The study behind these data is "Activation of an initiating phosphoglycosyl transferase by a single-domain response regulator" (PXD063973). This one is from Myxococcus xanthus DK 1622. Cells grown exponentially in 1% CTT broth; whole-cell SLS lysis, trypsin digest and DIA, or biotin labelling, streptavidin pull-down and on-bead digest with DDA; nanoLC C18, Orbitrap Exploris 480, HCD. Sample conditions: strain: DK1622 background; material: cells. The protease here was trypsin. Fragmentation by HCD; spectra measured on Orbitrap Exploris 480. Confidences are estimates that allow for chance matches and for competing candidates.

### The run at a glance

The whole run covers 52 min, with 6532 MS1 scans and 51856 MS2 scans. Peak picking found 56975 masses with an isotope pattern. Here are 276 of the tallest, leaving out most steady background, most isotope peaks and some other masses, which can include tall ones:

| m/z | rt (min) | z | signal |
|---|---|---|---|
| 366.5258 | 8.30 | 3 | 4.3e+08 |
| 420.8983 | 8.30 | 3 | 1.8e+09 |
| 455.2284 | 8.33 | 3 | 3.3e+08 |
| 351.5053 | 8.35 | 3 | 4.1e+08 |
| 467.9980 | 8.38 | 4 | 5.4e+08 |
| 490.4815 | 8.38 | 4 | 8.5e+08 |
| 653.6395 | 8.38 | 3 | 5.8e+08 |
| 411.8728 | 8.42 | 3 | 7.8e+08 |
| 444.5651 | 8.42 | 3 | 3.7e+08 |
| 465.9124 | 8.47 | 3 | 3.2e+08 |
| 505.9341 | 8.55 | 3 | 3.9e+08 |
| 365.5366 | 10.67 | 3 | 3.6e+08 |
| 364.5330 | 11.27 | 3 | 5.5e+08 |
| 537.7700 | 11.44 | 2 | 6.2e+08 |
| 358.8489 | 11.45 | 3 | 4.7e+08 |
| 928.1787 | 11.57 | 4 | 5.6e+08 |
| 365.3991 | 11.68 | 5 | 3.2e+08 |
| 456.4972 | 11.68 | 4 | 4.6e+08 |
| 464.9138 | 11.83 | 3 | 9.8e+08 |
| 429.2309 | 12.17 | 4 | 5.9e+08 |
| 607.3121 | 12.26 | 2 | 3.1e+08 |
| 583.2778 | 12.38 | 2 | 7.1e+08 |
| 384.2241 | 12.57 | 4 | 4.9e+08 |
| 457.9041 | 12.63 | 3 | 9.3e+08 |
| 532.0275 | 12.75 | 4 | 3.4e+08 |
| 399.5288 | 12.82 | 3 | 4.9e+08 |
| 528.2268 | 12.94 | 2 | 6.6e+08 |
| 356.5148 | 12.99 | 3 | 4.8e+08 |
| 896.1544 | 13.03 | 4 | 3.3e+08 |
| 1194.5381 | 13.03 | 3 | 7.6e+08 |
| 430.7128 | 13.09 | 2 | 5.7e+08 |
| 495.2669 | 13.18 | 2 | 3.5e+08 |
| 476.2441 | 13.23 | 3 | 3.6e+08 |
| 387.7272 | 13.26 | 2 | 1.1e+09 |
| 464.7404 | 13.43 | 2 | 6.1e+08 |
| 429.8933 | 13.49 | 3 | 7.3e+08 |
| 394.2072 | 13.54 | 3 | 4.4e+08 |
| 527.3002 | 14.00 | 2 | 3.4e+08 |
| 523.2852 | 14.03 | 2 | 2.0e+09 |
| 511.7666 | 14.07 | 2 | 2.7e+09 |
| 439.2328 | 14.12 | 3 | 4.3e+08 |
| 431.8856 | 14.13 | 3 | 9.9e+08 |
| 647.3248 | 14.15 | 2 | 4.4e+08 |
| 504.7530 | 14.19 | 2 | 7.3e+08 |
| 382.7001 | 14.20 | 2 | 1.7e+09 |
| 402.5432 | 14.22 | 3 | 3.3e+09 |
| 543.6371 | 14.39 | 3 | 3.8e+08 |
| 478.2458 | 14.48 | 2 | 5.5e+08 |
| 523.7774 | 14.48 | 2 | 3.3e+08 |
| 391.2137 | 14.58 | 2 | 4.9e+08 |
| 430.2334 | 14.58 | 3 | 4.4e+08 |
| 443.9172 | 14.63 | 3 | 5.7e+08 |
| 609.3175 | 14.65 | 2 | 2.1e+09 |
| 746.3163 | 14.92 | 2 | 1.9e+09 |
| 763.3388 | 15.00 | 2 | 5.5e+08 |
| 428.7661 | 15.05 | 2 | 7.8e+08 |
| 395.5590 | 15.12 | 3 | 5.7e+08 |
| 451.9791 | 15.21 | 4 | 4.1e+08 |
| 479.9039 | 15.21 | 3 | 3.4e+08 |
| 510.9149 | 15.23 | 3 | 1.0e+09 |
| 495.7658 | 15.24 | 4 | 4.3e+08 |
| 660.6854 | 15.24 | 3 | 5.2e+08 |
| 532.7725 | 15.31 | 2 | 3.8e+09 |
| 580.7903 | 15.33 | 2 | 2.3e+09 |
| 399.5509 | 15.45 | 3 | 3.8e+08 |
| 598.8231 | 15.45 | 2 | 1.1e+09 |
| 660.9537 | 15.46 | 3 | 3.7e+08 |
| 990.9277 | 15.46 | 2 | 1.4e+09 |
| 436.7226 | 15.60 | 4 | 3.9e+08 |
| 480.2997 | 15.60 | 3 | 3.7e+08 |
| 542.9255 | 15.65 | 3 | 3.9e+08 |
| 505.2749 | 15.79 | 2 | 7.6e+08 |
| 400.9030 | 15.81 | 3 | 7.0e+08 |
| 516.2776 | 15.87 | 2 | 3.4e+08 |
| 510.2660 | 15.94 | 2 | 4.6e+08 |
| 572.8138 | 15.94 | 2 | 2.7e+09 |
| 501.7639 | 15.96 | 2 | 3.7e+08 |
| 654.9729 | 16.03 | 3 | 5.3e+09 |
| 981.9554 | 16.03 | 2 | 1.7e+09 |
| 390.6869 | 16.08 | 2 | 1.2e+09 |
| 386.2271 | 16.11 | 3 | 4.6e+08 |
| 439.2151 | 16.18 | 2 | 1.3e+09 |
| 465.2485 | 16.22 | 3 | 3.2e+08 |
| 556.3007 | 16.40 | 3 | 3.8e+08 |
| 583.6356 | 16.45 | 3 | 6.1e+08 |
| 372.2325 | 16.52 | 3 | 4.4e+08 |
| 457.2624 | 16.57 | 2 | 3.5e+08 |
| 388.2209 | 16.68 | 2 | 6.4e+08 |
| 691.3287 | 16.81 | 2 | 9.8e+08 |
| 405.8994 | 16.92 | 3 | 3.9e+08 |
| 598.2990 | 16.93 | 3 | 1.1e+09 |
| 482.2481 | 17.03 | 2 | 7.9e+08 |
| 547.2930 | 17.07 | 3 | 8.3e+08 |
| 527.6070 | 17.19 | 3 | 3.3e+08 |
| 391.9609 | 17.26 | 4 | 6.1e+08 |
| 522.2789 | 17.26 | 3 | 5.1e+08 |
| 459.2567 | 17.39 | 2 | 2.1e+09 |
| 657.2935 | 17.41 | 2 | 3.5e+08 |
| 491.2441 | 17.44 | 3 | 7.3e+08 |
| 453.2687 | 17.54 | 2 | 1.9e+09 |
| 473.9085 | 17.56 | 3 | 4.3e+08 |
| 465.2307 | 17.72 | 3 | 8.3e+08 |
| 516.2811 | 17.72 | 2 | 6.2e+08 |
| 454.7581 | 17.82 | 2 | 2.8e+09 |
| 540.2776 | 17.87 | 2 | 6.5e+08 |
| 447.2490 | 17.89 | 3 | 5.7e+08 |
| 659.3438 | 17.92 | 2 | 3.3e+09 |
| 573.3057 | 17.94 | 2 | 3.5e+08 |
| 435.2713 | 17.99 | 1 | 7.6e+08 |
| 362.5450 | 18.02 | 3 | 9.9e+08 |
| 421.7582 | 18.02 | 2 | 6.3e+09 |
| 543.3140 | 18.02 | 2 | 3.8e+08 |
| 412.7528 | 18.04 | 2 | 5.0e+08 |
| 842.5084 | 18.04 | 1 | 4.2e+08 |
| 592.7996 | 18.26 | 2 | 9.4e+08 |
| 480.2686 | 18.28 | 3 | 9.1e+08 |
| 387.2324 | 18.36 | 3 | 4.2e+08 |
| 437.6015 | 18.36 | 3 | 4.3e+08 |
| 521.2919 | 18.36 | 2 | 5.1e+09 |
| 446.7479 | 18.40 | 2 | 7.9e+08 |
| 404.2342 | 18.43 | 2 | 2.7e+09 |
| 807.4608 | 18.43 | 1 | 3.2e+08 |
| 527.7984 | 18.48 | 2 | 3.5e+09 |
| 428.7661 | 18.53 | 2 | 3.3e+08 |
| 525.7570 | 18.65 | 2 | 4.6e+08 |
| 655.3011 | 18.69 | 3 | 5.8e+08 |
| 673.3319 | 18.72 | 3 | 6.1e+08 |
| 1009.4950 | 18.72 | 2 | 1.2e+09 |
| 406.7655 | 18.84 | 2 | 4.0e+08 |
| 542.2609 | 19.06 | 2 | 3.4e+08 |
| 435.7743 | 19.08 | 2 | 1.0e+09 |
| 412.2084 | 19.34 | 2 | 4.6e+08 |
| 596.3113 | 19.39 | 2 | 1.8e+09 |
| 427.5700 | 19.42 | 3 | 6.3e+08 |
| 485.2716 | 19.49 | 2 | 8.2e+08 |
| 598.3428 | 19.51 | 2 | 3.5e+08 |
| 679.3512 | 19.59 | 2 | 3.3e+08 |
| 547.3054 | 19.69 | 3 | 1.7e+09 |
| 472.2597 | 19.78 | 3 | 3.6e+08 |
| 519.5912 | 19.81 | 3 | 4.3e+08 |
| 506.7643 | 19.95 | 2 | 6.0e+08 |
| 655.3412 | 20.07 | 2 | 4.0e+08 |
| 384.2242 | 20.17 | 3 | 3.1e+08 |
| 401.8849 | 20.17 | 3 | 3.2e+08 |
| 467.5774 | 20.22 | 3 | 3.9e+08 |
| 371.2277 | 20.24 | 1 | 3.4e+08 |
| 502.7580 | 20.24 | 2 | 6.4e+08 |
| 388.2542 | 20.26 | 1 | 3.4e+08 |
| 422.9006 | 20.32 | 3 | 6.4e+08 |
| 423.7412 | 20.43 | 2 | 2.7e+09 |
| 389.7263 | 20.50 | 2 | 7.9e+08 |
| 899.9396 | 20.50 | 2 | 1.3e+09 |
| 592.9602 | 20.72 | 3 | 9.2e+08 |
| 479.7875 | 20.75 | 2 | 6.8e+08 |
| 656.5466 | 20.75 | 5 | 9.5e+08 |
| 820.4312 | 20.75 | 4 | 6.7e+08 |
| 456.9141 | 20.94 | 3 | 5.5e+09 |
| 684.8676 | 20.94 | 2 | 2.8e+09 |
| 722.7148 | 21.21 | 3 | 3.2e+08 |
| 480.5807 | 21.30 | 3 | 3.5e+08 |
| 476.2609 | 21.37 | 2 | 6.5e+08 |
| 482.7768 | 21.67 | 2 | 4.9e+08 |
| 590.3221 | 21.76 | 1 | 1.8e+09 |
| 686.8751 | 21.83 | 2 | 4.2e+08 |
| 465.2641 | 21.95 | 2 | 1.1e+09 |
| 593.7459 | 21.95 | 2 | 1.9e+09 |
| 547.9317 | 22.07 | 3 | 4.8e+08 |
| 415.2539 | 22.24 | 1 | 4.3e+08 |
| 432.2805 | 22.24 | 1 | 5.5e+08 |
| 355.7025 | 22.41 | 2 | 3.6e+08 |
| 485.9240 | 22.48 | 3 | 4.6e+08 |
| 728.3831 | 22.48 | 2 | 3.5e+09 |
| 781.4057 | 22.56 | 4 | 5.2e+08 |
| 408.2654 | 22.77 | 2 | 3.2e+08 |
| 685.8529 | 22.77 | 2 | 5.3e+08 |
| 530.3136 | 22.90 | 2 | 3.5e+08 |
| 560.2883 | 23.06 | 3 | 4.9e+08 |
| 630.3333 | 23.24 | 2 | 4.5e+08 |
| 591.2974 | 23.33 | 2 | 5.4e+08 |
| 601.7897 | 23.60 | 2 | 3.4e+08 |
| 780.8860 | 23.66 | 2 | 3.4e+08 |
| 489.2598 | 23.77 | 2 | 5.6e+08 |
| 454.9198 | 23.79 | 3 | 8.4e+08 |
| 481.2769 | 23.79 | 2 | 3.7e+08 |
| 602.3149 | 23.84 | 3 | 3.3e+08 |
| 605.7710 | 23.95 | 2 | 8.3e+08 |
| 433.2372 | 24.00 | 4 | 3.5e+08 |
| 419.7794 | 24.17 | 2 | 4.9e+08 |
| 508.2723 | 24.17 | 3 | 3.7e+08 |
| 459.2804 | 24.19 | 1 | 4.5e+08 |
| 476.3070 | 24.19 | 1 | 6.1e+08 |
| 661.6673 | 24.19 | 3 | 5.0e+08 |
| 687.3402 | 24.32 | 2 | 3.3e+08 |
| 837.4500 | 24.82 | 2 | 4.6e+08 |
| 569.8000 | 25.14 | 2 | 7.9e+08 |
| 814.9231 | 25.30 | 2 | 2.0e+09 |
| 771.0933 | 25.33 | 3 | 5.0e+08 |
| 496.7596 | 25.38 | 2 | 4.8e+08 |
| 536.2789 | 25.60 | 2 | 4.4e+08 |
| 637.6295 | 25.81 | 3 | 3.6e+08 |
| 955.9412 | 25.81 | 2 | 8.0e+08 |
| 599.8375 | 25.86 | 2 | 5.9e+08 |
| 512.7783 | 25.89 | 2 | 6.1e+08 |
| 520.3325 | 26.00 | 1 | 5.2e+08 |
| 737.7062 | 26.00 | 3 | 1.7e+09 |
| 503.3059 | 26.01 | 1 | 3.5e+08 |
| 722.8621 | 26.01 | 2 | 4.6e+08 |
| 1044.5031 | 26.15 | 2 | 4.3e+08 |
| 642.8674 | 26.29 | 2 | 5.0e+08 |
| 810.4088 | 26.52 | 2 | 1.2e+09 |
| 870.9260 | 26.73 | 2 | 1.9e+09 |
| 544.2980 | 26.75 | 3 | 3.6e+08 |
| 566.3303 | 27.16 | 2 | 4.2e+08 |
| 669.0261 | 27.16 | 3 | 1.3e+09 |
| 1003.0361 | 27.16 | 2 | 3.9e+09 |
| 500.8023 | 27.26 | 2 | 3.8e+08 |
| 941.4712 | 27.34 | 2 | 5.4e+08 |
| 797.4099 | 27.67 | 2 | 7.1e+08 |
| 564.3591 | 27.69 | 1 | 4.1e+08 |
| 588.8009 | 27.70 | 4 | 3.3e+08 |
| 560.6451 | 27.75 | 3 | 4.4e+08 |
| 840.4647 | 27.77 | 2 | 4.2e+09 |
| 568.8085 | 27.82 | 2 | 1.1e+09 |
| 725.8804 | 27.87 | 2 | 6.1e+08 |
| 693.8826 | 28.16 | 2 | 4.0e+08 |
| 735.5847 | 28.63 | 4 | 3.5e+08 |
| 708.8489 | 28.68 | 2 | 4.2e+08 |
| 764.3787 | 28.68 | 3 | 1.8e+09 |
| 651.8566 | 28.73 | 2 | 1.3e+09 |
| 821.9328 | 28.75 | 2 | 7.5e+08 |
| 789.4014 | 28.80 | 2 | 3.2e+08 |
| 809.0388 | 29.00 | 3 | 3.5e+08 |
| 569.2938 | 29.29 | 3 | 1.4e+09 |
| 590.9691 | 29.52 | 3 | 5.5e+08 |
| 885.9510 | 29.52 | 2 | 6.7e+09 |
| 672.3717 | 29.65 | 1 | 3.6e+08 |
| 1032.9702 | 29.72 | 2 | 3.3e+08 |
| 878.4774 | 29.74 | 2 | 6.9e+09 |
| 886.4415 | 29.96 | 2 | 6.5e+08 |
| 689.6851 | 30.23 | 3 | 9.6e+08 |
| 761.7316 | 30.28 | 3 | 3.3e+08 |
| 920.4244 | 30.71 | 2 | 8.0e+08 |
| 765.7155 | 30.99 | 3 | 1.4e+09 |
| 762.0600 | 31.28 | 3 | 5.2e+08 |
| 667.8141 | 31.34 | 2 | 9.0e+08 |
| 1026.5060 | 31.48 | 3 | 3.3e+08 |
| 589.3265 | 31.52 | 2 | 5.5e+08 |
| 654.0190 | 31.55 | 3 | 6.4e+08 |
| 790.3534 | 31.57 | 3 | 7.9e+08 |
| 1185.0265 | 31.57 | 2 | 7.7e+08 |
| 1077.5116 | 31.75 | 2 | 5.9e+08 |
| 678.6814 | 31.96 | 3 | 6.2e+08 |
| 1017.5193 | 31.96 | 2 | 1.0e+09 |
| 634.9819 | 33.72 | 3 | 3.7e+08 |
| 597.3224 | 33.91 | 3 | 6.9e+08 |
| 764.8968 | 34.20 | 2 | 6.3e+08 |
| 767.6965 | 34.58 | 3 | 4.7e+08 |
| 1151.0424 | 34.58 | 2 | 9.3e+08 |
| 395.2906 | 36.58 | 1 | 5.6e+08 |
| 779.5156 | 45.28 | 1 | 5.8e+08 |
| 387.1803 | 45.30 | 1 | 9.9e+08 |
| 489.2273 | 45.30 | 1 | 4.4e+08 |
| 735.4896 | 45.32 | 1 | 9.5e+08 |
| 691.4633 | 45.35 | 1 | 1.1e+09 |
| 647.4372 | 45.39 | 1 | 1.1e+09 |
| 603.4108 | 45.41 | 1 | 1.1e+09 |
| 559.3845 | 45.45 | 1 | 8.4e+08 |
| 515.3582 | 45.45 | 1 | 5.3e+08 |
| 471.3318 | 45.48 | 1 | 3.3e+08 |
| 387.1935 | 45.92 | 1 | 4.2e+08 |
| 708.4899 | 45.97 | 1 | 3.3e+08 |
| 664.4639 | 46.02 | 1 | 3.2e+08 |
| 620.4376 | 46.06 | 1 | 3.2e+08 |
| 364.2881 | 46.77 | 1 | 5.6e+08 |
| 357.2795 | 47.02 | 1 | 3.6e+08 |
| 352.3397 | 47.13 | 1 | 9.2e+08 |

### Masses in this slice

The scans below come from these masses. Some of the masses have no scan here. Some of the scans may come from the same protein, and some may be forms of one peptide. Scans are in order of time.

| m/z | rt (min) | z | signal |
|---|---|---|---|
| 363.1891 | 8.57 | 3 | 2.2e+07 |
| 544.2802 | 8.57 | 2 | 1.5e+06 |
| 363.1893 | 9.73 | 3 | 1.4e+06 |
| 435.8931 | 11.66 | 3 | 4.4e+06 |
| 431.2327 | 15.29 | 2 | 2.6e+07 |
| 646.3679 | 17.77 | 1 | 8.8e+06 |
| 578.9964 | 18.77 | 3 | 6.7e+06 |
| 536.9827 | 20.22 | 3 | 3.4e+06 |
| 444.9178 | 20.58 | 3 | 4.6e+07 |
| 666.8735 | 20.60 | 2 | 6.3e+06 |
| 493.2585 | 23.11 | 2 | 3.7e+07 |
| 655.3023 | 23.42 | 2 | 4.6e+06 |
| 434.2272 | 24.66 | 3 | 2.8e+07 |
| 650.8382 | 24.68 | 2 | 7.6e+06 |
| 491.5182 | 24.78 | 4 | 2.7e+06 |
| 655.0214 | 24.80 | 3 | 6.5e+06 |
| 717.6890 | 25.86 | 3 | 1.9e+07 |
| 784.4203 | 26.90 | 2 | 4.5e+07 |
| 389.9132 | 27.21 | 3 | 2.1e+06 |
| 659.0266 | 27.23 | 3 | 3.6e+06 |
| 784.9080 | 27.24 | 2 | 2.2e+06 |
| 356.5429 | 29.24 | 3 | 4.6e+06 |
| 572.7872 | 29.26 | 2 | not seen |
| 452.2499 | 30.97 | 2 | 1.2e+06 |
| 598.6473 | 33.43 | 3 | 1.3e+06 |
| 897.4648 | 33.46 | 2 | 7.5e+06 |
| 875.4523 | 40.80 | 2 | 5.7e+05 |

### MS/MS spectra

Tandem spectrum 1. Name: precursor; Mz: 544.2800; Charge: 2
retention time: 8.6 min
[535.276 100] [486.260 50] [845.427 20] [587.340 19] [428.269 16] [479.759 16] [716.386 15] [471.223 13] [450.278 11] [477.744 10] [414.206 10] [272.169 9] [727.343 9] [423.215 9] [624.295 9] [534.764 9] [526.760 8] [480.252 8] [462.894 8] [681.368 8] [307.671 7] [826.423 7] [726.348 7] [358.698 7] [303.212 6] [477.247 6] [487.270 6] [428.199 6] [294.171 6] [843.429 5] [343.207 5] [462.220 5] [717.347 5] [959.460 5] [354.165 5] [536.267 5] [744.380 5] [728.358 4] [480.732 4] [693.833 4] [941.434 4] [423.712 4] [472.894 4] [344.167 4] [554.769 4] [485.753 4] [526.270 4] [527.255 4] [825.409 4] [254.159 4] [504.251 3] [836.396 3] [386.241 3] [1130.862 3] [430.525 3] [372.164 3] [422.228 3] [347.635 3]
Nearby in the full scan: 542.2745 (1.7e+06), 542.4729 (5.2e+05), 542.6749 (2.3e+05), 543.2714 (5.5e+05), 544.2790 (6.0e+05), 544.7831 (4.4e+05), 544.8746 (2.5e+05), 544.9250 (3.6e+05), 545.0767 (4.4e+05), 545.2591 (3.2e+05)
Fragment matches:
y2 +RK 303.212
y3 +F 450.278
y4 +H 587.340
y4 2+ 294.171
y5 +E 716.386
y5 2+ 358.698
y6 +E 845.427
y6 2+ 423.215
y7 2+ +L 479.759
b7 941.434
b7 2+ 471.223
y6-H2O 2+ 414.206
b3-H2O 354.165
b7-H2O 2+ 462.220
p-H2O 2+ 535.276
Possible sequences:
  ELEEHFRK (prob. 0.99)

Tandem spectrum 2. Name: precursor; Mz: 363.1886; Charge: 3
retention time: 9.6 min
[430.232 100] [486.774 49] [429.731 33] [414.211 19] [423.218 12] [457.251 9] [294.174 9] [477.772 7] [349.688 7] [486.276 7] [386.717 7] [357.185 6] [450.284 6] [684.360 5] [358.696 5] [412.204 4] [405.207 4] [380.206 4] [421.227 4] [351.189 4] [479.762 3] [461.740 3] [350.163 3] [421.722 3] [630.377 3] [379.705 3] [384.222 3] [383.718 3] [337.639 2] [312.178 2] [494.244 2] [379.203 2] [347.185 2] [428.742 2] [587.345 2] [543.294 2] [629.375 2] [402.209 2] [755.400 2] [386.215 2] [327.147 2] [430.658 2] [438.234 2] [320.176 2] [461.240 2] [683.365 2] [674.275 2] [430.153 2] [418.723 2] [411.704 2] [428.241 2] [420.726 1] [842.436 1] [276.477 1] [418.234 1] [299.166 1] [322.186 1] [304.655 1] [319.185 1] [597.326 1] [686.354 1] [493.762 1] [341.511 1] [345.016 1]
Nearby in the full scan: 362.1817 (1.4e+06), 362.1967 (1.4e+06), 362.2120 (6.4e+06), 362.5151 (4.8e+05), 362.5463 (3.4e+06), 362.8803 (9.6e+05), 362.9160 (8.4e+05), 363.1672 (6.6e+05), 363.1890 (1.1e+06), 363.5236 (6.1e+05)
The same neutral mass as scan 1, at another charge. The peaks in common include that scan's y3, y4, y4 2+, y5 2+, y6 2+ and y7 2+.
Fragment matches:
y3 +FRK 450.284
y4 +H 587.345
y4 2+ 294.174
y5 2+ +E 358.696
y6 2+ +E 423.218
y7 2+ +L 479.762
y7 3+ 320.176
y5-H2O 2+ 349.688
y6-H2O 2+ 414.211
p-H2O 3+ 357.185
Possible sequences:
  ELEEHFRK (prob. 0.99)

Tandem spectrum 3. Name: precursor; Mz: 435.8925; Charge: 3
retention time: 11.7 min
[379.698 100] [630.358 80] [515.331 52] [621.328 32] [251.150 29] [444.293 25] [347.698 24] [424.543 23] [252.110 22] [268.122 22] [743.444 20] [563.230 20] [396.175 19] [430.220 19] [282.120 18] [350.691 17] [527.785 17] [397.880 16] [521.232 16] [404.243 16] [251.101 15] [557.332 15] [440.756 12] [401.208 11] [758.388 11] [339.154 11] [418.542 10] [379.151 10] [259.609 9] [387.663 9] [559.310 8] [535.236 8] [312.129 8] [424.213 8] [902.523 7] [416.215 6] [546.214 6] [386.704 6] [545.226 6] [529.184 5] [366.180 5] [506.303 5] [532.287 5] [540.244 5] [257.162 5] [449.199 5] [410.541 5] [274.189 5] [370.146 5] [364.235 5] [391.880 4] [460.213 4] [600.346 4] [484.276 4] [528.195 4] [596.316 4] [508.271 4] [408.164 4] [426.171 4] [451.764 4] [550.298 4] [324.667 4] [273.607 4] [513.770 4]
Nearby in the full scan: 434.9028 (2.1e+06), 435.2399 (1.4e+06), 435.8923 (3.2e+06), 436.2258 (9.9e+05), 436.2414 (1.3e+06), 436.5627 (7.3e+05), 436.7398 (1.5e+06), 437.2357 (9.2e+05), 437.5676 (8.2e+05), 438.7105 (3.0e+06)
Fragment matches:
y2 +VR 274.189
y4 +GL 444.293
y5 +A 515.331
y6 +D 630.358
y7 +L 743.444
y8 2+ +H 440.756
y9 2+ +S 484.276
y10 2+ +S 527.785
y11 2+ +H 596.316
y11 3+ 397.880
b2 +NH 252.110
b4 +SS 426.171
b5 +H 563.230
b5 2+ 282.120
b7 2+ +LD 396.175
b9 2+ +AG 460.213
y2-NH3 257.162
b4-H2O 408.164
b5-H2O 545.226
b5-NH3 546.214
b5-NH3 2+ 273.607
b7-NH3 2+ 387.663
a5 535.236
p-NH3 3+ 430.220
int HL 251.150
int HSS 312.129
int HLD 366.180
Possible sequences:
  NHSSHLDAGLVR (prob. 0.99)

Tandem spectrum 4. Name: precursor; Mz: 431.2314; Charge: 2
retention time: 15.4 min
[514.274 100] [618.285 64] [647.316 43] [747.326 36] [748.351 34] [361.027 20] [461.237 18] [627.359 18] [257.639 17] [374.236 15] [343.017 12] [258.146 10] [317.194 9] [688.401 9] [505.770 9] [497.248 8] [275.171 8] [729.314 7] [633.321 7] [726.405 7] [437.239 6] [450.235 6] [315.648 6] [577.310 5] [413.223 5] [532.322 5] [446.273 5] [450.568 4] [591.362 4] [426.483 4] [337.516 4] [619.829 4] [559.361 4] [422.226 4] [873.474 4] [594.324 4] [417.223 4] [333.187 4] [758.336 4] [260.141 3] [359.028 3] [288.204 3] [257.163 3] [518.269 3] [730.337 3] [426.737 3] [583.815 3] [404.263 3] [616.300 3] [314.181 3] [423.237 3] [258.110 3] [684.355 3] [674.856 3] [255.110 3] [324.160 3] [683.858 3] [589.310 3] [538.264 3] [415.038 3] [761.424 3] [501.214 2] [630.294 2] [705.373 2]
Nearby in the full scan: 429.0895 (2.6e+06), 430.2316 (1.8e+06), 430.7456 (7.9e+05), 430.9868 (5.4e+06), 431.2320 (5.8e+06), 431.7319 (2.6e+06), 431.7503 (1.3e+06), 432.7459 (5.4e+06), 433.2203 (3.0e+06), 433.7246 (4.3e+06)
Fragment matches:
y3 +QNR 417.223
y4 +P 514.274
y4 2+ 257.639
y5 +I 627.359
y5 2+ 314.181
y4-NH3 497.248
p-H2O 2+ 422.226
Possible sequences:
  SFIPQNR (prob. 0.25)
Looks chimeric with: QLLEAGVHFGHQTKR (4+), giving y3 404.263, y4 532.322, y6 726.405, y7 873.474

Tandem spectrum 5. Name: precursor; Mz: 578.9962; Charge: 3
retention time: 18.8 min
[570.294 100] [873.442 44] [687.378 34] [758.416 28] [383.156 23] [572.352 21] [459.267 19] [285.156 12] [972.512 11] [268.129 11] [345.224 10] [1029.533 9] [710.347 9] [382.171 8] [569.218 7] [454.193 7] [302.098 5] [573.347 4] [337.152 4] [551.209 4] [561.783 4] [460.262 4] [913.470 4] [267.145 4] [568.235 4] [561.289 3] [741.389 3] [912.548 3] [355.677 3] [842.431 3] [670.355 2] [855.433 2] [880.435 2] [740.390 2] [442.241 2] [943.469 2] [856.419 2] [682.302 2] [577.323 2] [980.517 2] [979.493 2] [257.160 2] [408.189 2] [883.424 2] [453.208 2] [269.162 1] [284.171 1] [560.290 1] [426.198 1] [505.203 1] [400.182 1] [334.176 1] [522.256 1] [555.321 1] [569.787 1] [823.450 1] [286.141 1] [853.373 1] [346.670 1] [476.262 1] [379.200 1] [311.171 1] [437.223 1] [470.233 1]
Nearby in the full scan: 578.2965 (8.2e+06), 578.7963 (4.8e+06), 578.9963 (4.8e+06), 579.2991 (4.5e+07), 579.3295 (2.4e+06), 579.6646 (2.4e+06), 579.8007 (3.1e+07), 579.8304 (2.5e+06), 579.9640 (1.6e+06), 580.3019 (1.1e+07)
Fragment matches:
y2 +HK 284.171
y6 710.347
y6 2+ 355.677
b10 912.548
y2-NH3 267.145
y6-H2O 2+ 346.670
Possible sequences:
  IKVIVSGGSALPDDVHK (prob. 0.60)
Looks chimeric with: QGVDADINGLR (2+), giving b3 285.156, y3 345.224, b4 400.182, y4 459.267, y5 572.352, y6 687.378, y7 758.416, y8 873.442, y9 972.512, y10 1029.533

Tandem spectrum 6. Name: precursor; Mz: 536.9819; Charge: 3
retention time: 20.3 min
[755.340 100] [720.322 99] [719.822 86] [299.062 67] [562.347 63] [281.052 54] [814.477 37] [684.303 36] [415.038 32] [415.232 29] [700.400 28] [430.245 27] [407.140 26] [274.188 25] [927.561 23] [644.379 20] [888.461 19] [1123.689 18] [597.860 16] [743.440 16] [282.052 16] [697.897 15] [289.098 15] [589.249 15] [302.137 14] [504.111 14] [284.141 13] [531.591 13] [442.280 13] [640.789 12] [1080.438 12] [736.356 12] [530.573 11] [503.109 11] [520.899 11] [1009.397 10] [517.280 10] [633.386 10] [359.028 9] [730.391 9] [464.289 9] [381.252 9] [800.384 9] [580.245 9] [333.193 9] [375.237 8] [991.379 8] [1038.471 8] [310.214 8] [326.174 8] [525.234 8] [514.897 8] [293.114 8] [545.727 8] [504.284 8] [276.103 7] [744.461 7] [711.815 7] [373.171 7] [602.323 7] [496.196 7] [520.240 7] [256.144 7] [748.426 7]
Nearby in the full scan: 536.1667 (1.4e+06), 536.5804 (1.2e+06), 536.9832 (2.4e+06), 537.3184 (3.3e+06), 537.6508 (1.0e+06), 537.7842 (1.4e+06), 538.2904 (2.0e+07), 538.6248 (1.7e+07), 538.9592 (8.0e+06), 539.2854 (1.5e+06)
Fragment matches:
y4 415.232
y6 +TK 644.379
y7 +V 743.440
y8 +A 814.477
y9 +L 927.561
y9 2+ 464.289
y11 +PV 1123.689
y11 2+ 562.347
y13 2+ +AA 633.386
y14 2+ +E 697.897
y15 2+ +T 748.426
b12 2+ 597.860
b3-H2O 326.174
int TEA 302.137
int PVL 310.214
int TEAA 373.171
int APVL 381.252
Possible sequences:
  LTEAAPVLAVTKPGNK (prob. 0.99)

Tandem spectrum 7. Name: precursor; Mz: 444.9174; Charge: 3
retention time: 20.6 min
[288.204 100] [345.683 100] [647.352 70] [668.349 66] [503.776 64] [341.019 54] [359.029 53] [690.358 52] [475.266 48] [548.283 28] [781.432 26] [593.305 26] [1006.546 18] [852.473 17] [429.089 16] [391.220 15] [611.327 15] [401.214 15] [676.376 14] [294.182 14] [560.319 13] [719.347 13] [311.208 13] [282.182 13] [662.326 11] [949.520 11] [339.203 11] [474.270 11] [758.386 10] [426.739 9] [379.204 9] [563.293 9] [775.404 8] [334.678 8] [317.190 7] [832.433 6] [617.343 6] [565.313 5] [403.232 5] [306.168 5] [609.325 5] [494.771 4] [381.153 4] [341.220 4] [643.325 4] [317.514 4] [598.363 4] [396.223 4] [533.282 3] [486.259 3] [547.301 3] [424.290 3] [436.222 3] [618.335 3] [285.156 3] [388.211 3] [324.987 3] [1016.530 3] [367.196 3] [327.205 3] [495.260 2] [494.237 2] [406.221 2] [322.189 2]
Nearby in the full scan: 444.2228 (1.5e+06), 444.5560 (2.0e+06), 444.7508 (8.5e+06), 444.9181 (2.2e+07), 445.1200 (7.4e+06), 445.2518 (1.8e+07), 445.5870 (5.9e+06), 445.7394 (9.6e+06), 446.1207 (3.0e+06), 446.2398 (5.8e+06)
Fragment matches:
y2 +LR 288.204
y3 +D 403.232
y4 +A 474.270
y5 +H 611.327
y5 2+ 306.168
y6 +G 668.349
y6 2+ 334.678
y7 +L 781.432
y7 2+ 391.220
y8 +A 852.473
y8 2+ 426.739
y9 +P 949.520
y9 2+ 475.266
y10 +G 1006.546
y10 2+ 503.776
y11 2+ +I 560.319
y12 2+ +N 617.343
b3 +VNI 327.205
y10-H2O 2+ 494.771
y10-NH3 2+ 495.260
b4-NH3 367.196
int PAL 282.182
int NIG 285.156
int IGPA 339.203
int GHAD 381.153
int PALGHA 547.301
Possible sequences:
  VNIGPALGHADLR (prob. 0.99)

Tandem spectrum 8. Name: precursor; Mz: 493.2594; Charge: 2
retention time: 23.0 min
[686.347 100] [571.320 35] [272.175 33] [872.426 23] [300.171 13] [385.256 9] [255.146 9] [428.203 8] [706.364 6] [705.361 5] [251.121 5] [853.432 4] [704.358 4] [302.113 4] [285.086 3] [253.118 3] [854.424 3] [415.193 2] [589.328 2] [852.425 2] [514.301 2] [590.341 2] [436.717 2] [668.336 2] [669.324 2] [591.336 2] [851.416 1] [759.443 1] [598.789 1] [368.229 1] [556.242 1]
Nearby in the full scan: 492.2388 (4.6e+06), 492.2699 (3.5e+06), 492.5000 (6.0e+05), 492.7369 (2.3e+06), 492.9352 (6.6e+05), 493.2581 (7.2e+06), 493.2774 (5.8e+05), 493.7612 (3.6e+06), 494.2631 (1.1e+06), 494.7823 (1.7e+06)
Fragment matches:
y2 +PR 272.175
y3 +L 385.256
y4 +E 514.301
y5 +G 571.320
y6 +D 686.347
y7 +W 872.426
y7 2+ 436.717
b2 +LW 300.171
y2-NH3 255.146
y3-NH3 368.229
y6-H2O 668.336
y6-NH3 669.324
y7-H2O 854.424
y7-NH3 2+ 428.203
int WD 302.113
Possible sequences:
  LWDGELPR (prob. 0.99)

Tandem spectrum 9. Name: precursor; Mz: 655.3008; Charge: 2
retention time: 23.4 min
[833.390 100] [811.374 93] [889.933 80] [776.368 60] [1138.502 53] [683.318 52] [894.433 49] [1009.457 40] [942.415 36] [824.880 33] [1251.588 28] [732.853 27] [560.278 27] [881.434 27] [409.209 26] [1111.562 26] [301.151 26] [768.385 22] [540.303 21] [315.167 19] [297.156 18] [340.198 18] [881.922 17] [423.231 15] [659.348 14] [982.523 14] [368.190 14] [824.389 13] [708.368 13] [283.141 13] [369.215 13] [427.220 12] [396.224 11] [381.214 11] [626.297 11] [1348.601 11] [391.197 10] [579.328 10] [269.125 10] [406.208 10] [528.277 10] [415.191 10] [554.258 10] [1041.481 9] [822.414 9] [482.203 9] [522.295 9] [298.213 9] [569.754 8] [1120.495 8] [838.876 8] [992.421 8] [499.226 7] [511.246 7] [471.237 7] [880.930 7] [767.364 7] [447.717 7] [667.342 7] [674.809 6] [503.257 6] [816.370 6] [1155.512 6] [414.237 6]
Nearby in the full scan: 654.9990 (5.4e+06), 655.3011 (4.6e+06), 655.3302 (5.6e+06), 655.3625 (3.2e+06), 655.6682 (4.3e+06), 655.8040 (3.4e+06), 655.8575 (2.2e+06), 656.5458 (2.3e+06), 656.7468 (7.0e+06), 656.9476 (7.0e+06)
Fragment matches:
y7 811.374
y8 +M 942.415
y9 +V 1041.481
y10 +N 1155.512
b3 +GPN 269.125
b4 +V 368.190
b5 +M 499.226
b8 +PGY 816.370
y10-NH3 1138.502
y10-NH3 2+ 569.754
b5-NH3 482.203
a4 340.198
a5 471.237
Possible sequences:
  GPNVMPGYFGDR (prob. 0.90)
Looks chimeric with: AIINSVNLEDGEERFEK (3+), giving b3 298.213, y4 579.328, y5 708.368, y7 894.433, y8 1009.457, y10 1251.588

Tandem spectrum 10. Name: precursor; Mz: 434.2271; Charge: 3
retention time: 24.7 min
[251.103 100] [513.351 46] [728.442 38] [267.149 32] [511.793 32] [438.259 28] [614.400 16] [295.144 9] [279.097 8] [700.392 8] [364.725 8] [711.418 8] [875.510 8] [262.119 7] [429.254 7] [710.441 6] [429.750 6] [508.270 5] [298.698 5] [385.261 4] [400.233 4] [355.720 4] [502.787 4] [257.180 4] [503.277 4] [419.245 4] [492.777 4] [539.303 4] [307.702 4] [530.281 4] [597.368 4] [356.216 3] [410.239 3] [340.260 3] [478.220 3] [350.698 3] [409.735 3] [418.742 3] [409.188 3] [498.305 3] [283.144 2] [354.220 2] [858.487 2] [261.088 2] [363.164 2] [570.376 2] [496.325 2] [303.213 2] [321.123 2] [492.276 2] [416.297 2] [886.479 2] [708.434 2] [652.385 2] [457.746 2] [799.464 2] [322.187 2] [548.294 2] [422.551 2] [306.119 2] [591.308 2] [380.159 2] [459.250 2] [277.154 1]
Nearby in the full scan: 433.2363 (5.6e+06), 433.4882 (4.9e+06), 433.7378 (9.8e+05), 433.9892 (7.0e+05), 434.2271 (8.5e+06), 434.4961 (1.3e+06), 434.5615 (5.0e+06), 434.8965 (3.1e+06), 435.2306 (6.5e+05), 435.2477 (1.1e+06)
Fragment matches:
y2 +KR 303.213
y3 +L 416.297
y4 +P 513.351
y4 2+ 257.180
y5 +T 614.400
y5 2+ 307.702
y6 +N 728.442
y6 2+ 364.725
y7 +F 875.510
y7 2+ 438.259
y8 2+ +F 511.793
b2 +DY 279.097
y4-NH3 496.325
y5-NH3 597.368
y5-H2O 2+ 298.698
y6-NH3 711.418
y6-H2O 2+ 355.720
y7-NH3 858.487
y7-H2O 2+ 429.254
y7-NH3 2+ 429.750
y8-H2O 2+ 502.787
y8-NH3 2+ 503.277
b2-H2O 261.088
a2 251.103
int FN 262.119
int FF-CO 267.149
int FF 295.144
int FNT 363.164
int FFN 409.188
Possible sequences:
  DYFFNTPLKR (prob. 0.99)

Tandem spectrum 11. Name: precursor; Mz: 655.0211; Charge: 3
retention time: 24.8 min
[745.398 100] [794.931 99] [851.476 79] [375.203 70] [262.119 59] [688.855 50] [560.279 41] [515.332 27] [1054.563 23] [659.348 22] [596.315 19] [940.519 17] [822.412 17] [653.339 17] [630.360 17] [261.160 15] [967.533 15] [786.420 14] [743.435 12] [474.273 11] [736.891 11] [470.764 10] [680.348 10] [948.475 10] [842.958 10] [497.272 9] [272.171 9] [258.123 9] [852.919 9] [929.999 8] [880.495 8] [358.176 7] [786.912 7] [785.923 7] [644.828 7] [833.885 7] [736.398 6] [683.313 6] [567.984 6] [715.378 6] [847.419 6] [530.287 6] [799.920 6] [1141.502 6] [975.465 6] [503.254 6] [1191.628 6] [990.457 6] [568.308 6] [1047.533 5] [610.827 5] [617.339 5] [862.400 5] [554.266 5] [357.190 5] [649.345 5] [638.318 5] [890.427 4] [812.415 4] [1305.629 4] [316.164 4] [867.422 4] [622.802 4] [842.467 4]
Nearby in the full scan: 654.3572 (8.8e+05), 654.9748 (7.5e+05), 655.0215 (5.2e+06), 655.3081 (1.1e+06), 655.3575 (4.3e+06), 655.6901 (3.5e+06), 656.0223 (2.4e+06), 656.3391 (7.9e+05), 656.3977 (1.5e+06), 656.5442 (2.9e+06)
Compared with scan 3, this peptide measures about 657.39 Da heavier. Recurring here: that scan's y5, y6, y7 and y11 2+.
Fragment matches:
y5 515.332
y6 +D 630.360
y7 +L 743.435
y8 +H 880.495
y9 +S 967.533
y10 +S 1054.563
y11 +H 1191.628
y11 2+ 596.315
y12 2+ +N 653.339
y13 2+ +A 688.855
y14 2+ +I 745.398
y15 2+ +V 794.931
y15 3+ 530.287
y16 2+ +L 851.476
y16 3+ 567.984
b2 +NF 262.119
b3 +L 375.203
b4 +V 474.273
y12-NH3 2+ 644.828
y13-NH3 2+ 680.348
y14-H2O 2+ 736.398
y14-NH3 2+ 736.891
y15-H2O 2+ 785.923
y15-NH3 2+ 786.420
y16-H2O 2+ 842.467
y16-NH3 2+ 842.958
b3-H2O 357.190
b3-NH3 358.176
p-NH3 3+ 649.345
int FL 261.160
Possible sequences:
  NFLVIANHSSHLDAGLVR (prob. 0.99)

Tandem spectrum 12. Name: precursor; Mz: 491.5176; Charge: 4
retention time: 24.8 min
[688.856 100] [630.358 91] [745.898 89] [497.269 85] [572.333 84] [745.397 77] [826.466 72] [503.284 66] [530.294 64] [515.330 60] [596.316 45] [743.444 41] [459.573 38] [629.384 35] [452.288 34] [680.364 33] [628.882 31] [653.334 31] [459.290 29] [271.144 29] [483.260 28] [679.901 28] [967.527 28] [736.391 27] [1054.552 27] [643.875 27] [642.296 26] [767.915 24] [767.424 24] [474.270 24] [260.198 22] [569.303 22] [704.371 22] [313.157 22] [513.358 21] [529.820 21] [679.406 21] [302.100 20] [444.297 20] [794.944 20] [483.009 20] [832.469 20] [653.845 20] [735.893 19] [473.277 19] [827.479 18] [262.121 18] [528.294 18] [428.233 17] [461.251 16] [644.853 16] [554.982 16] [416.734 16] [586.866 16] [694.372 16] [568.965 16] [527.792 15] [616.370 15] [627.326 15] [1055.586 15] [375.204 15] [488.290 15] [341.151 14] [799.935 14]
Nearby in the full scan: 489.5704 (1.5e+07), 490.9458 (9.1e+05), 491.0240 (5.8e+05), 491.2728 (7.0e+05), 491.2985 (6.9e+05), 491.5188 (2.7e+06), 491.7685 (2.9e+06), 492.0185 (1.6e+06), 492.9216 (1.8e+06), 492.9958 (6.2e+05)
Same neutral mass as scan 11, at another charge and at about the same time. The peaks in common include scan 11's y9, y10, y11 2+, y12 2+, y13 2+, y14 2+, y15 2+ and y15 3+.
Fragment matches:
y4 444.297
y5 +A 515.330
y6 +D 630.358
y7 +L 743.444
y9 +SH 967.527
y10 +S 1054.552
y10 2+ 527.792
y11 2+ +H 596.316
y12 2+ +N 653.334
y13 2+ +A 688.856
y13 3+ 459.573
y14 2+ +I 745.397
y14 3+ 497.269
y15 2+ +V 794.944
y15 3+ 530.294
b2 +NF 262.121
b3 +L 375.204
b4 +V 474.270
y14-H2O 2+ 736.391
y10 2+ isotope 528.294
y14 2+ isotope 745.898
Possible sequences:
  NFLVIANHSSHLDAGLVR (prob. 0.99)

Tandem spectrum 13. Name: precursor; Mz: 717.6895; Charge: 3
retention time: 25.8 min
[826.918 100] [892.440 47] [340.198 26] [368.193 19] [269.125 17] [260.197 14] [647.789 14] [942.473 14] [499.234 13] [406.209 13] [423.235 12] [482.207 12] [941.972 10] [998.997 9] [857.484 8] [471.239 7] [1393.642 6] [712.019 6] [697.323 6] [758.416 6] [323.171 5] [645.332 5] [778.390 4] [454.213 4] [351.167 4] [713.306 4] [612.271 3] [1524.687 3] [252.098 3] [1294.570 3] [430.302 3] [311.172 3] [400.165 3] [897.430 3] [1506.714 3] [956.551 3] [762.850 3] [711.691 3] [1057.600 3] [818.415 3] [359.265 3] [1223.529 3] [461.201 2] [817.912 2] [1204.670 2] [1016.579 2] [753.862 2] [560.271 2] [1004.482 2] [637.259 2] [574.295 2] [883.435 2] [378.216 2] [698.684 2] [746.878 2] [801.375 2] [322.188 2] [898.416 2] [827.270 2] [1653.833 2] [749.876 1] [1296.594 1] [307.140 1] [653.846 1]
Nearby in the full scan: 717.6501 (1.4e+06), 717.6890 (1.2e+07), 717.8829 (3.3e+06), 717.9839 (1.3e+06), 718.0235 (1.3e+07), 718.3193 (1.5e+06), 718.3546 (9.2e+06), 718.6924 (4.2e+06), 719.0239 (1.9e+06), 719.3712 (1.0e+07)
Compared with scan 9, the neutral mass is about 841.46 Da heavier. Recurring here: that scan's b3, b4 and b5.
Fragment matches:
y2 +LK 260.197
y3 +V 359.265
y4 +A 430.302
y9 1016.579
y13 2+ 749.876
y14 2+ +G 778.390
y15 2+ +P 826.918
y16 2+ +M 892.440
y17 2+ +V 941.972
y18 2+ +N 998.997
y19 3+ +P 698.684
b3 +GPN 269.125
b4 +V 368.193
b5 +M 499.234
y6-NH3 2+ 322.188
y15-H2O 2+ 817.912
y16-H2O 2+ 883.435
b3-NH3 252.098
b4-NH3 351.167
b5-NH3 482.207
a4 340.198
a5 471.239
p-H2O 3+ 711.691
p-NH3 3+ 712.019
int PNV 311.172
int PGYFGD 637.259
y15-H2O 2+ isotope 818.415
y17 2+ isotope 942.473
Possible sequences:
  GPNVMPGYFGDREATEAVLK (prob. 0.99)
Looks chimeric with: TEFTVVLANAGANK (2+), giving y6 574.295, y7 645.332, y8 758.416, y9 857.484, y10 956.551, y11 1057.600, y12 1204.670

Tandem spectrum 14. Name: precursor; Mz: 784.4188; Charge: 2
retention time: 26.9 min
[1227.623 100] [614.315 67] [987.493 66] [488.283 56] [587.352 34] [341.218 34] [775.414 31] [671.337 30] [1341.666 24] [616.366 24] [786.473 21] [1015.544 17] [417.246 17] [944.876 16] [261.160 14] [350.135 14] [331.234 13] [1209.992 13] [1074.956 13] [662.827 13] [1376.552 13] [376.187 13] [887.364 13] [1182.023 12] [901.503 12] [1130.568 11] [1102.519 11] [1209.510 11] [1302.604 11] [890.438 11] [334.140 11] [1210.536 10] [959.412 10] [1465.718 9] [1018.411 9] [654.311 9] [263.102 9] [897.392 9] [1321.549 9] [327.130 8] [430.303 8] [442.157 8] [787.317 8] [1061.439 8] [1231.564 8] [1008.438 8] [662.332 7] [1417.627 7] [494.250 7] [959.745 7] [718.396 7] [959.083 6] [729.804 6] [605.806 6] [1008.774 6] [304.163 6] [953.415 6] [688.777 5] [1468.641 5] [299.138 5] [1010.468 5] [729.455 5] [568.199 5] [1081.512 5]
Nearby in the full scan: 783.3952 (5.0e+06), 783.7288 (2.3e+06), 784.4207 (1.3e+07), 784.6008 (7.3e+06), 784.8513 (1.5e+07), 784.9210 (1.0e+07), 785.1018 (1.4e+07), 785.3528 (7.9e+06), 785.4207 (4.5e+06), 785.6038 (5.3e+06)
Fragment matches:
y3 +LAK 331.234
y4 +V 430.303
y6 +GE 616.366
y7 +L 729.455
y8 +G 786.473
y9 +D 901.503
y10 +N 1015.544
y11 +D 1130.568
y12 +P 1227.623
y12 2+ 614.315
y13 +N 1341.666
y13 2+ 671.337
b3 +ILN 341.218
y12-NH3 2+ 605.806
y13-H2O 2+ 662.332
y13-NH3 2+ 662.827
p-H2O 2+ 775.414
int NPD 327.130
int PDND 442.157
Possible sequences:
  ILNPDNDGLGEVLAK (prob. 0.99)
Looks chimeric with: IFDAYYPDRYYNHDAEDPDGMVALER (4+), giving b2 261.160, y2 304.163, b3 376.187, y3 417.246, y4 488.283, y5 587.352, y6 718.396, y8 890.438, y9 987.493, y10 1102.519, y11 1231.564, y12 1302.604, y13 1417.627

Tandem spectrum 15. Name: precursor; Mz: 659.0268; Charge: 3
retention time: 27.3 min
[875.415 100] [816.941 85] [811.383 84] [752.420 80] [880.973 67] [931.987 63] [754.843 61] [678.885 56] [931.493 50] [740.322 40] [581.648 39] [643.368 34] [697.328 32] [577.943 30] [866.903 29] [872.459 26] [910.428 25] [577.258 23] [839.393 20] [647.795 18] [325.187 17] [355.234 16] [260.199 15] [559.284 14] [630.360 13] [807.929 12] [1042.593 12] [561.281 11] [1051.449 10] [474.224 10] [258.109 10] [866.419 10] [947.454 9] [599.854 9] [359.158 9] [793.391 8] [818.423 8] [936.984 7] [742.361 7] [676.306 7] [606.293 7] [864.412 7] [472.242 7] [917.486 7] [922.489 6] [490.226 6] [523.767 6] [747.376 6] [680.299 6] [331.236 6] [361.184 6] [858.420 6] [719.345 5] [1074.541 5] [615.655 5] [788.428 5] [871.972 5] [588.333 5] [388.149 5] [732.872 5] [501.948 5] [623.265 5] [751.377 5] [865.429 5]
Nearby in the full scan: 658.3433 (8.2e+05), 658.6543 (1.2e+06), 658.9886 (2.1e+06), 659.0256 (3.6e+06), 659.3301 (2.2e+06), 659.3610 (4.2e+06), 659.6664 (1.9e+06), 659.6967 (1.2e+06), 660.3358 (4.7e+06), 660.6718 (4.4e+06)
Fragment matches:
y2 +LK 260.199
y3 +A 331.236
y5 +EQ 588.333
y9 1042.593
y10 2+ +R 599.854
y11 2+ +S 643.368
y12 2+ +A 678.885
y13 2+ +F 752.420
y14 2+ +E 816.941
y15 2+ +Q 880.973
y16 2+ +T 931.493
b4 472.242
y14-H2O 2+ 807.929
y15-H2O 2+ 871.972
y15-NH3 2+ 872.459
y16-H2O 2+ 922.489
b3-H2O 325.187
int TQE 359.158
y16 2+ isotope 931.987
Possible sequences:
  ITQEFASRPPFIEQALK (prob. 0.99)
Looks chimeric with: LLQLDVSRPYDDEWAR (3+), giving b3 355.234, y4 561.281, y5 676.306, y8 1051.449

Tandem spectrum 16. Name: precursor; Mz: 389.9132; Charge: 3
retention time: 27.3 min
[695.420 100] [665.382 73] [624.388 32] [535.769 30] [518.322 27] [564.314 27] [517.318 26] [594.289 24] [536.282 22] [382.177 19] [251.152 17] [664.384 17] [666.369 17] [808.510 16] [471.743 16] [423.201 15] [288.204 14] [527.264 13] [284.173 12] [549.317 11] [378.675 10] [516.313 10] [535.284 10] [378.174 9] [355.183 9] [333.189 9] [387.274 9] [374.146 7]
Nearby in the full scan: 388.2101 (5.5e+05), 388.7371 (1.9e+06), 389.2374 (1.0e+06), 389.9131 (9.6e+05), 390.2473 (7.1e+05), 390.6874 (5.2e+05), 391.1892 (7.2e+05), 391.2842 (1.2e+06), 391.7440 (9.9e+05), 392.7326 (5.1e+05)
Fragment matches:
y2 +HK 284.173
y6 624.388
y7 +A 695.420
y8 +I 808.510
Possible sequences:
  FVIIAGGILHK (prob. 0.90)

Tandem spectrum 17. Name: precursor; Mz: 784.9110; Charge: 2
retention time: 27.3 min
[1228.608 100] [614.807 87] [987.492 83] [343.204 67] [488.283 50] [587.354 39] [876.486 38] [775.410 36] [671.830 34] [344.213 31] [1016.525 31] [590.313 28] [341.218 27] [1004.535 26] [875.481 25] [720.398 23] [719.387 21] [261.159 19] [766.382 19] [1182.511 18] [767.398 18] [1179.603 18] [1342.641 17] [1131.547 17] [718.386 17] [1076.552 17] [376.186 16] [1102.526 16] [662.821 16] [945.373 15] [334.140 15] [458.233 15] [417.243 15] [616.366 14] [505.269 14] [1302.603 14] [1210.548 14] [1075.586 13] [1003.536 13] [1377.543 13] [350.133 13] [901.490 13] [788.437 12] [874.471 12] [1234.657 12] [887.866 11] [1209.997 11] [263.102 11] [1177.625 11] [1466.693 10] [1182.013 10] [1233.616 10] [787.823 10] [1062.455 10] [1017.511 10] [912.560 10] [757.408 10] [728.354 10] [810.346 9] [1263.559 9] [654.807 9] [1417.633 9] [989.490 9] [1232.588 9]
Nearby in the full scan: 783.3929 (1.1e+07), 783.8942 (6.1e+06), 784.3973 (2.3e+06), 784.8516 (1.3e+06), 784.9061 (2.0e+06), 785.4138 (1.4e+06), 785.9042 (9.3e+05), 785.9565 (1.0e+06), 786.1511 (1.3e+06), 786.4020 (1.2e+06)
Relative to scan 14, the neutral mass is about 0.98 Da heavier. The peaks in common include that scan's b3, y6 and y9. Shifted by that mass, divided by the ion's charge: scan 14's y10 to 1016.525, y11 to 1131.547, y12 to 1228.608, y12 2+ to 614.807, y13 to 1342.641.
Fragment matches:
y6 616.366
y9 +DGL 901.490
y10 +N(deam) 1016.525
y11 +D 1131.547
y12 +P 1228.608
y12 2+ 614.807
y13 +N 1342.641
y13 2+ 671.830
b3 +ILN 341.218
y13-H2O 2+ 662.821
Possible sequences:
  ILNPDN(deam)DGLGEVLAK (prob. 0.90)

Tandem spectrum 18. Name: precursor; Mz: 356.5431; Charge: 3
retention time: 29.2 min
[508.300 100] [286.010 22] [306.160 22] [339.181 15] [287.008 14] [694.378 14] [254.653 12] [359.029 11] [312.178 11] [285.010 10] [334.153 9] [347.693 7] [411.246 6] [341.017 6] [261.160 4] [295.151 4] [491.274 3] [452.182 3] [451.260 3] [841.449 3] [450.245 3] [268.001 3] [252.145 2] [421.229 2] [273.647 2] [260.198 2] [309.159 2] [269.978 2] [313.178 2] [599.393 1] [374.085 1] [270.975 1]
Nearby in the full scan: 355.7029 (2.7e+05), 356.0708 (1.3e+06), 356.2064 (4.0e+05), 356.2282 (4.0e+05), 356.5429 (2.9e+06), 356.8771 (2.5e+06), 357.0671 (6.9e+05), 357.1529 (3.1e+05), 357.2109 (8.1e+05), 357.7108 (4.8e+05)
Fragment matches:
y2 +HR 312.178
y3 +V 411.246
y4 +P 508.300
y4 2+ 254.653
y5 +W 694.378
y5 2+ 347.693
y6 +F 841.449
y6 2+ 421.229
y2-NH3 295.151
y4-NH3 491.274
y5-NH3 2+ 339.181
int LF 261.160
int FW-CO 306.160
int FW 334.153
Possible sequences:
  LLFWPVHR (prob. 0.99)

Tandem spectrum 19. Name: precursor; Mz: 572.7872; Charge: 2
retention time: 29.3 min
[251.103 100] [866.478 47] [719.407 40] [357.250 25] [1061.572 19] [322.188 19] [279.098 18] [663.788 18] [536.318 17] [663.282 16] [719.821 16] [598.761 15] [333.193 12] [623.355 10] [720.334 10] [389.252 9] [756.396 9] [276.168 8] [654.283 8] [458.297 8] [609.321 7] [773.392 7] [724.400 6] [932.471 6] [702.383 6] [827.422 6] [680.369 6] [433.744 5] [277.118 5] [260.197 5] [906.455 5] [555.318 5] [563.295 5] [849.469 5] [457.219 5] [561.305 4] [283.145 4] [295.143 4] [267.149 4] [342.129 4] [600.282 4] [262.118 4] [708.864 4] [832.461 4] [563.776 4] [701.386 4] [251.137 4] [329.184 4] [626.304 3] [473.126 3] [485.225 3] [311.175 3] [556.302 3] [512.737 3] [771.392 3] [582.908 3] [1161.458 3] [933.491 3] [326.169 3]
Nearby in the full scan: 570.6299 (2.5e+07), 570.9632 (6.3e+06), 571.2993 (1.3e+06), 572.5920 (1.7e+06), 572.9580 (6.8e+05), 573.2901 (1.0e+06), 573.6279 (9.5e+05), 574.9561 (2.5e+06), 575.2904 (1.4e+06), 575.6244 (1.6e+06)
Against scan 10, the neutral mass is about 156.10 Da lighter. Recurring here: scan 10's b2. Shifted by that mass, divided by the ion's charge: that scan's y3 to 260.197 (y2 here), y4 to 357.250 (y3 here), y5 to 458.297 (y4 here), y7 to 719.407 (y6 here), y8 2+ to 433.744 (y7 2+ here).
Fragment matches:
y2 +LK 260.197
y3 +P 357.250
y4 +T 458.297
y6 +FN 719.407
y7 +F 866.478
y7 2+ 433.744
b2 +DY 279.098
y5-NH3 555.318
y6-NH3 702.383
a2 251.103
int FN 262.118
int FF-CO 267.149
int FF 295.143
Possible sequences:
  DYFFNTPLK (prob. 0.99)

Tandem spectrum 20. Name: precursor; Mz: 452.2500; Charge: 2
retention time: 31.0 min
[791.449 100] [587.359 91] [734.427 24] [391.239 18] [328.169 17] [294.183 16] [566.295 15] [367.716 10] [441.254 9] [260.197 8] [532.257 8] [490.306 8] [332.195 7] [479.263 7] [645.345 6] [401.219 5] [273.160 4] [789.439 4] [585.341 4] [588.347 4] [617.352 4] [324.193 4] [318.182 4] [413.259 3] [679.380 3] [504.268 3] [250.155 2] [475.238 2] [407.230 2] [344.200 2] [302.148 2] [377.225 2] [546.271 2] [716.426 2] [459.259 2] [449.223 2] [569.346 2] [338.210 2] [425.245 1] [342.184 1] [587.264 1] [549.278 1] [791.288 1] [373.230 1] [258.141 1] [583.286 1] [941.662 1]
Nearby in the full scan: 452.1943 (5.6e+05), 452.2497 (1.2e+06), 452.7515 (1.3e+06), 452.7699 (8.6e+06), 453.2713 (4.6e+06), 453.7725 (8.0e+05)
Fragment matches:
y3 +GQK 332.195
y4 +F 479.263
y5 +S 566.295
y6 +L 679.380
b3 +(pyro)-QLL 338.210
b4 +S 425.245
y5-NH3 549.278
b4-H2O 407.230
Possible sequences:
  (pyro)-QLLSFGQK (prob. 0.90)

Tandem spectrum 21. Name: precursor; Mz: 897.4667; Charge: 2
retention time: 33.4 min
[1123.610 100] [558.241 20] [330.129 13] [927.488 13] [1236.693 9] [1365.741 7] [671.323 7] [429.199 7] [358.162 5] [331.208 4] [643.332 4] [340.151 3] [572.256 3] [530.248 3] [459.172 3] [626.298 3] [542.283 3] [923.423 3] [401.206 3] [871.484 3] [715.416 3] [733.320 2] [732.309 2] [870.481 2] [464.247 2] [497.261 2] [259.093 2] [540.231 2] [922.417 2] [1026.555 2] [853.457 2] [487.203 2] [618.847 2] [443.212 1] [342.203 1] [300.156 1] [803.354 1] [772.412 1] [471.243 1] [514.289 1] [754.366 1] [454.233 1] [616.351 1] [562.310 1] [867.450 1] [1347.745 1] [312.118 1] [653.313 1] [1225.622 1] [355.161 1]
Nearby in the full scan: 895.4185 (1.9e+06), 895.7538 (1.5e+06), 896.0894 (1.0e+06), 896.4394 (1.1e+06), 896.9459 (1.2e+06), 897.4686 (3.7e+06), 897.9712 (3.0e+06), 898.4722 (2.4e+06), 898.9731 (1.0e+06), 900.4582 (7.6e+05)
Fragment matches:
y3 +VGR 331.208
y7 715.416
y9 +PD 927.488
y9 2+ 464.247
y10 +V 1026.555
y11 +P 1123.610
y11 2+ 562.310
y12 +I 1236.693
y12 2+ 618.847
y13 +E 1365.741
b3 +AEE 330.129
b4 +V 429.199
b5 +E 558.241
b6 +I 671.323
b8 +PV 867.450
y13-H2O 1347.745
b3-H2O 312.118
b5-H2O 540.231
b6-H2O 653.313
a4 401.206
a5 530.248
a6 643.332
int EE 259.093
int EEV-H2O 340.151
int VEI 342.203
int EEV 358.162
int EVEI 471.243
int EEVE 487.203
Possible sequences:
  AEEVEIPVPDVVADVGR (prob. 0.99)

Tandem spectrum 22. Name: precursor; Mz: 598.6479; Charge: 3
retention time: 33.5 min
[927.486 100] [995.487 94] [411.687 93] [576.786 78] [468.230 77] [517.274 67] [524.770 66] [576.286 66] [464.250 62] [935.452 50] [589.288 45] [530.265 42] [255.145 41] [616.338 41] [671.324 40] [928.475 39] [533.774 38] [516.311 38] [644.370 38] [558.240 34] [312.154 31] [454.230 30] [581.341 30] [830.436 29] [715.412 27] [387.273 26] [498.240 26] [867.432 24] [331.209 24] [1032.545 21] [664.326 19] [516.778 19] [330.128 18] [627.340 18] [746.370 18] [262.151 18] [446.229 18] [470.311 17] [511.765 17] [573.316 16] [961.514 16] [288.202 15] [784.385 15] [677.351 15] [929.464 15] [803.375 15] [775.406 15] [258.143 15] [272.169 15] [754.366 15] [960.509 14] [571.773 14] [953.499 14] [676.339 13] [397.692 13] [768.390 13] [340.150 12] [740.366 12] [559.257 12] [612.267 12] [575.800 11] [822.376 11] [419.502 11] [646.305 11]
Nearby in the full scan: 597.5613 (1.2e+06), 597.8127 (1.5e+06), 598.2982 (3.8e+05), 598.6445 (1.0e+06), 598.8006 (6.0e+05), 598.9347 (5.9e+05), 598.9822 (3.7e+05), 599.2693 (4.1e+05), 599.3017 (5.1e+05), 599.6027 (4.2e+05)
The same neutral mass as scan 21, in a different charge state and at about the same time. Shared peaks include scan 21's b3, b5, b6, b8, y3, y7, y9 and y9 2+.
Fragment matches:
y3 +VGR 331.209
y4 +D 446.229
y5 +A 517.274
y6 +V 616.338
y7 +V 715.412
y8 +D 830.436
y9 +P 927.486
y9 2+ 464.250
b3 +AEE 330.128
b5 +VE 558.240
b6 +I 671.324
b7 +P 768.390
b8 +V 867.432
int VPD 312.154
Possible sequences:
  AEEVEIPVPDVVADVGR (prob. 0.99)
Looks chimeric with: LSEMALLASVVHTYQK (3+), giving y5 676.339, y6 775.406, y8 961.514, y9 1032.545

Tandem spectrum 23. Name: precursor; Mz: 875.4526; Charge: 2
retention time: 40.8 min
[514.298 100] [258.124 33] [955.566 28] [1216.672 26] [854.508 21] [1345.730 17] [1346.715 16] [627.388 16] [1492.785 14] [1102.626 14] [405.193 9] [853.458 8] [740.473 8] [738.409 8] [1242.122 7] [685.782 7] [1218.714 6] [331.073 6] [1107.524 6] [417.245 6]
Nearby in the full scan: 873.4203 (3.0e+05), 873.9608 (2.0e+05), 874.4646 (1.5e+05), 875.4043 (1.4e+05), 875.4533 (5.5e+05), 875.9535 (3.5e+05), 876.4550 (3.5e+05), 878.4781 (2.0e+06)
Fragment matches:
y3 +IER 417.245
y4 +P 514.298
y5 +I 627.388
y6 +L 740.473
y7 +N 854.508
y8 +T 955.566
y9 +F 1102.626
y10 +N 1216.672
y11 +E 1345.730
y12 +F 1492.785
b2 +AW 258.124
b3 +F 405.193
Possible sequences:
  AWFENFTNLIPIER (prob. 0.99)

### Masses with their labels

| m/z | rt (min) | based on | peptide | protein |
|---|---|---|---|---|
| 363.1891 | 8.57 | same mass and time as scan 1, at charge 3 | ELEEHFRK | Long-chain-fatty-acid CoA ligase (Q1DC43) |
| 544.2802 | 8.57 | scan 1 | ELEEHFRK | Long-chain-fatty-acid CoA ligase (Q1DC43) |
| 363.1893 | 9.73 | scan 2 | ELEEHFRK | Long-chain-fatty-acid CoA ligase (Q1DC43) |
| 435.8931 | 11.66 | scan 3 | NHSSHLDAGLVR | Long-chain-fatty-acid CoA ligase (Q1DC43) |
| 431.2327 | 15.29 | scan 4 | SFIPQNR (only a guess) | Long-chain-fatty-acid CoA ligase (Q1DC43), if the peptide is right |
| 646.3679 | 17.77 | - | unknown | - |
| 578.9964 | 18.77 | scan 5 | IKVIVSGGSALPDDVHK (uncertain) | Long-chain-fatty-acid CoA ligase (Q1DC43), if the peptide is right |
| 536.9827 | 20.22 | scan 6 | LTEAAPVLAVTKPGNK | Long-chain-fatty-acid CoA ligase (Q1DC43) |
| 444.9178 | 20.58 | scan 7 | VNIGPALGHADLR | Long-chain-fatty-acid CoA ligase (Q1DC43) |
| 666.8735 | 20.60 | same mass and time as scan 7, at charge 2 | VNIGPALGHADLR | Long-chain-fatty-acid CoA ligase (Q1DC43) |
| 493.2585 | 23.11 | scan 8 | LWDGELPR | Long-chain-fatty-acid CoA ligase (Q1DC43) |
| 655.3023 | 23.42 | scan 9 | GPNVMPGYFGDR | Long-chain-fatty-acid CoA ligase (Q1DC43) |
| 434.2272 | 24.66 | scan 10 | DYFFNTPLKR | Long-chain-fatty-acid CoA ligase (Q1DC43) |
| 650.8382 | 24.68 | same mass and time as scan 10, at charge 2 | DYFFNTPLKR | Long-chain-fatty-acid CoA ligase (Q1DC43) |
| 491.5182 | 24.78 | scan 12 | NFLVIANHSSHLDAGLVR | Long-chain-fatty-acid CoA ligase (Q1DC43) |
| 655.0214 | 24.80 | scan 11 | NFLVIANHSSHLDAGLVR | Long-chain-fatty-acid CoA ligase (Q1DC43) |
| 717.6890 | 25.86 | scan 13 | GPNVMPGYFGDREATEAVLK | Long-chain-fatty-acid CoA ligase (Q1DC43) |
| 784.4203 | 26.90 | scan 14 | ILNPDNDGLGEVLAK | Long-chain-fatty-acid CoA ligase (Q1DC43) |
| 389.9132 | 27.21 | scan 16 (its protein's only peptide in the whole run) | FVIIAGGILHK | Monooxygenase, flavin-binding family (Q1D8E0) (rests on one peptide) |
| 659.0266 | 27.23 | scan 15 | ITQEFASRPPFIEQALK | Long-chain-fatty-acid CoA ligase (Q1DC43) |
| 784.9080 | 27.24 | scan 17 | ILNPDN(deam)DGLGEVLAK | Long-chain-fatty-acid CoA ligase (Q1DC43) |
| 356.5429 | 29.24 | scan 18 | LLFWPVHR | Long-chain-fatty-acid CoA ligase (Q1DC43) |
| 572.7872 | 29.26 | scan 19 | DYFFNTPLK | Long-chain-fatty-acid CoA ligase (Q1DC43) |
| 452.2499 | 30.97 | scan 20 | (pyro)-QLLSFGQK | Long-chain-fatty-acid CoA ligase (Q1DC43) |
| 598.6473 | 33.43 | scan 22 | AEEVEIPVPDVVADVGR | Long-chain-fatty-acid CoA ligase (Q1DC43) |
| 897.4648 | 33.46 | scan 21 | AEEVEIPVPDVVADVGR | Long-chain-fatty-acid CoA ligase (Q1DC43) |
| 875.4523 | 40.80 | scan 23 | AWFENFTNLIPIER | Long-chain-fatty-acid CoA ligase (Q1DC43) |

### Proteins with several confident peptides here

- Scans 1, 2, 3, 6, 7, 8, 9, 10, 11, 12, 13, 14, 15, 17, 18, 19, 20, 21, 22 and 23: 16 peptides of Long-chain-fatty-acid CoA ligase (MXAN_1528, Q1DC43). These scans cover residues 823-839, 859-866, 903-918, 935-969, 1056-1063, 1079-1086, 1218-1242, 1264-1281, 1298-1321 and 1401-1413 of its 1470 residues. Scans 4 and 5 may belong here too.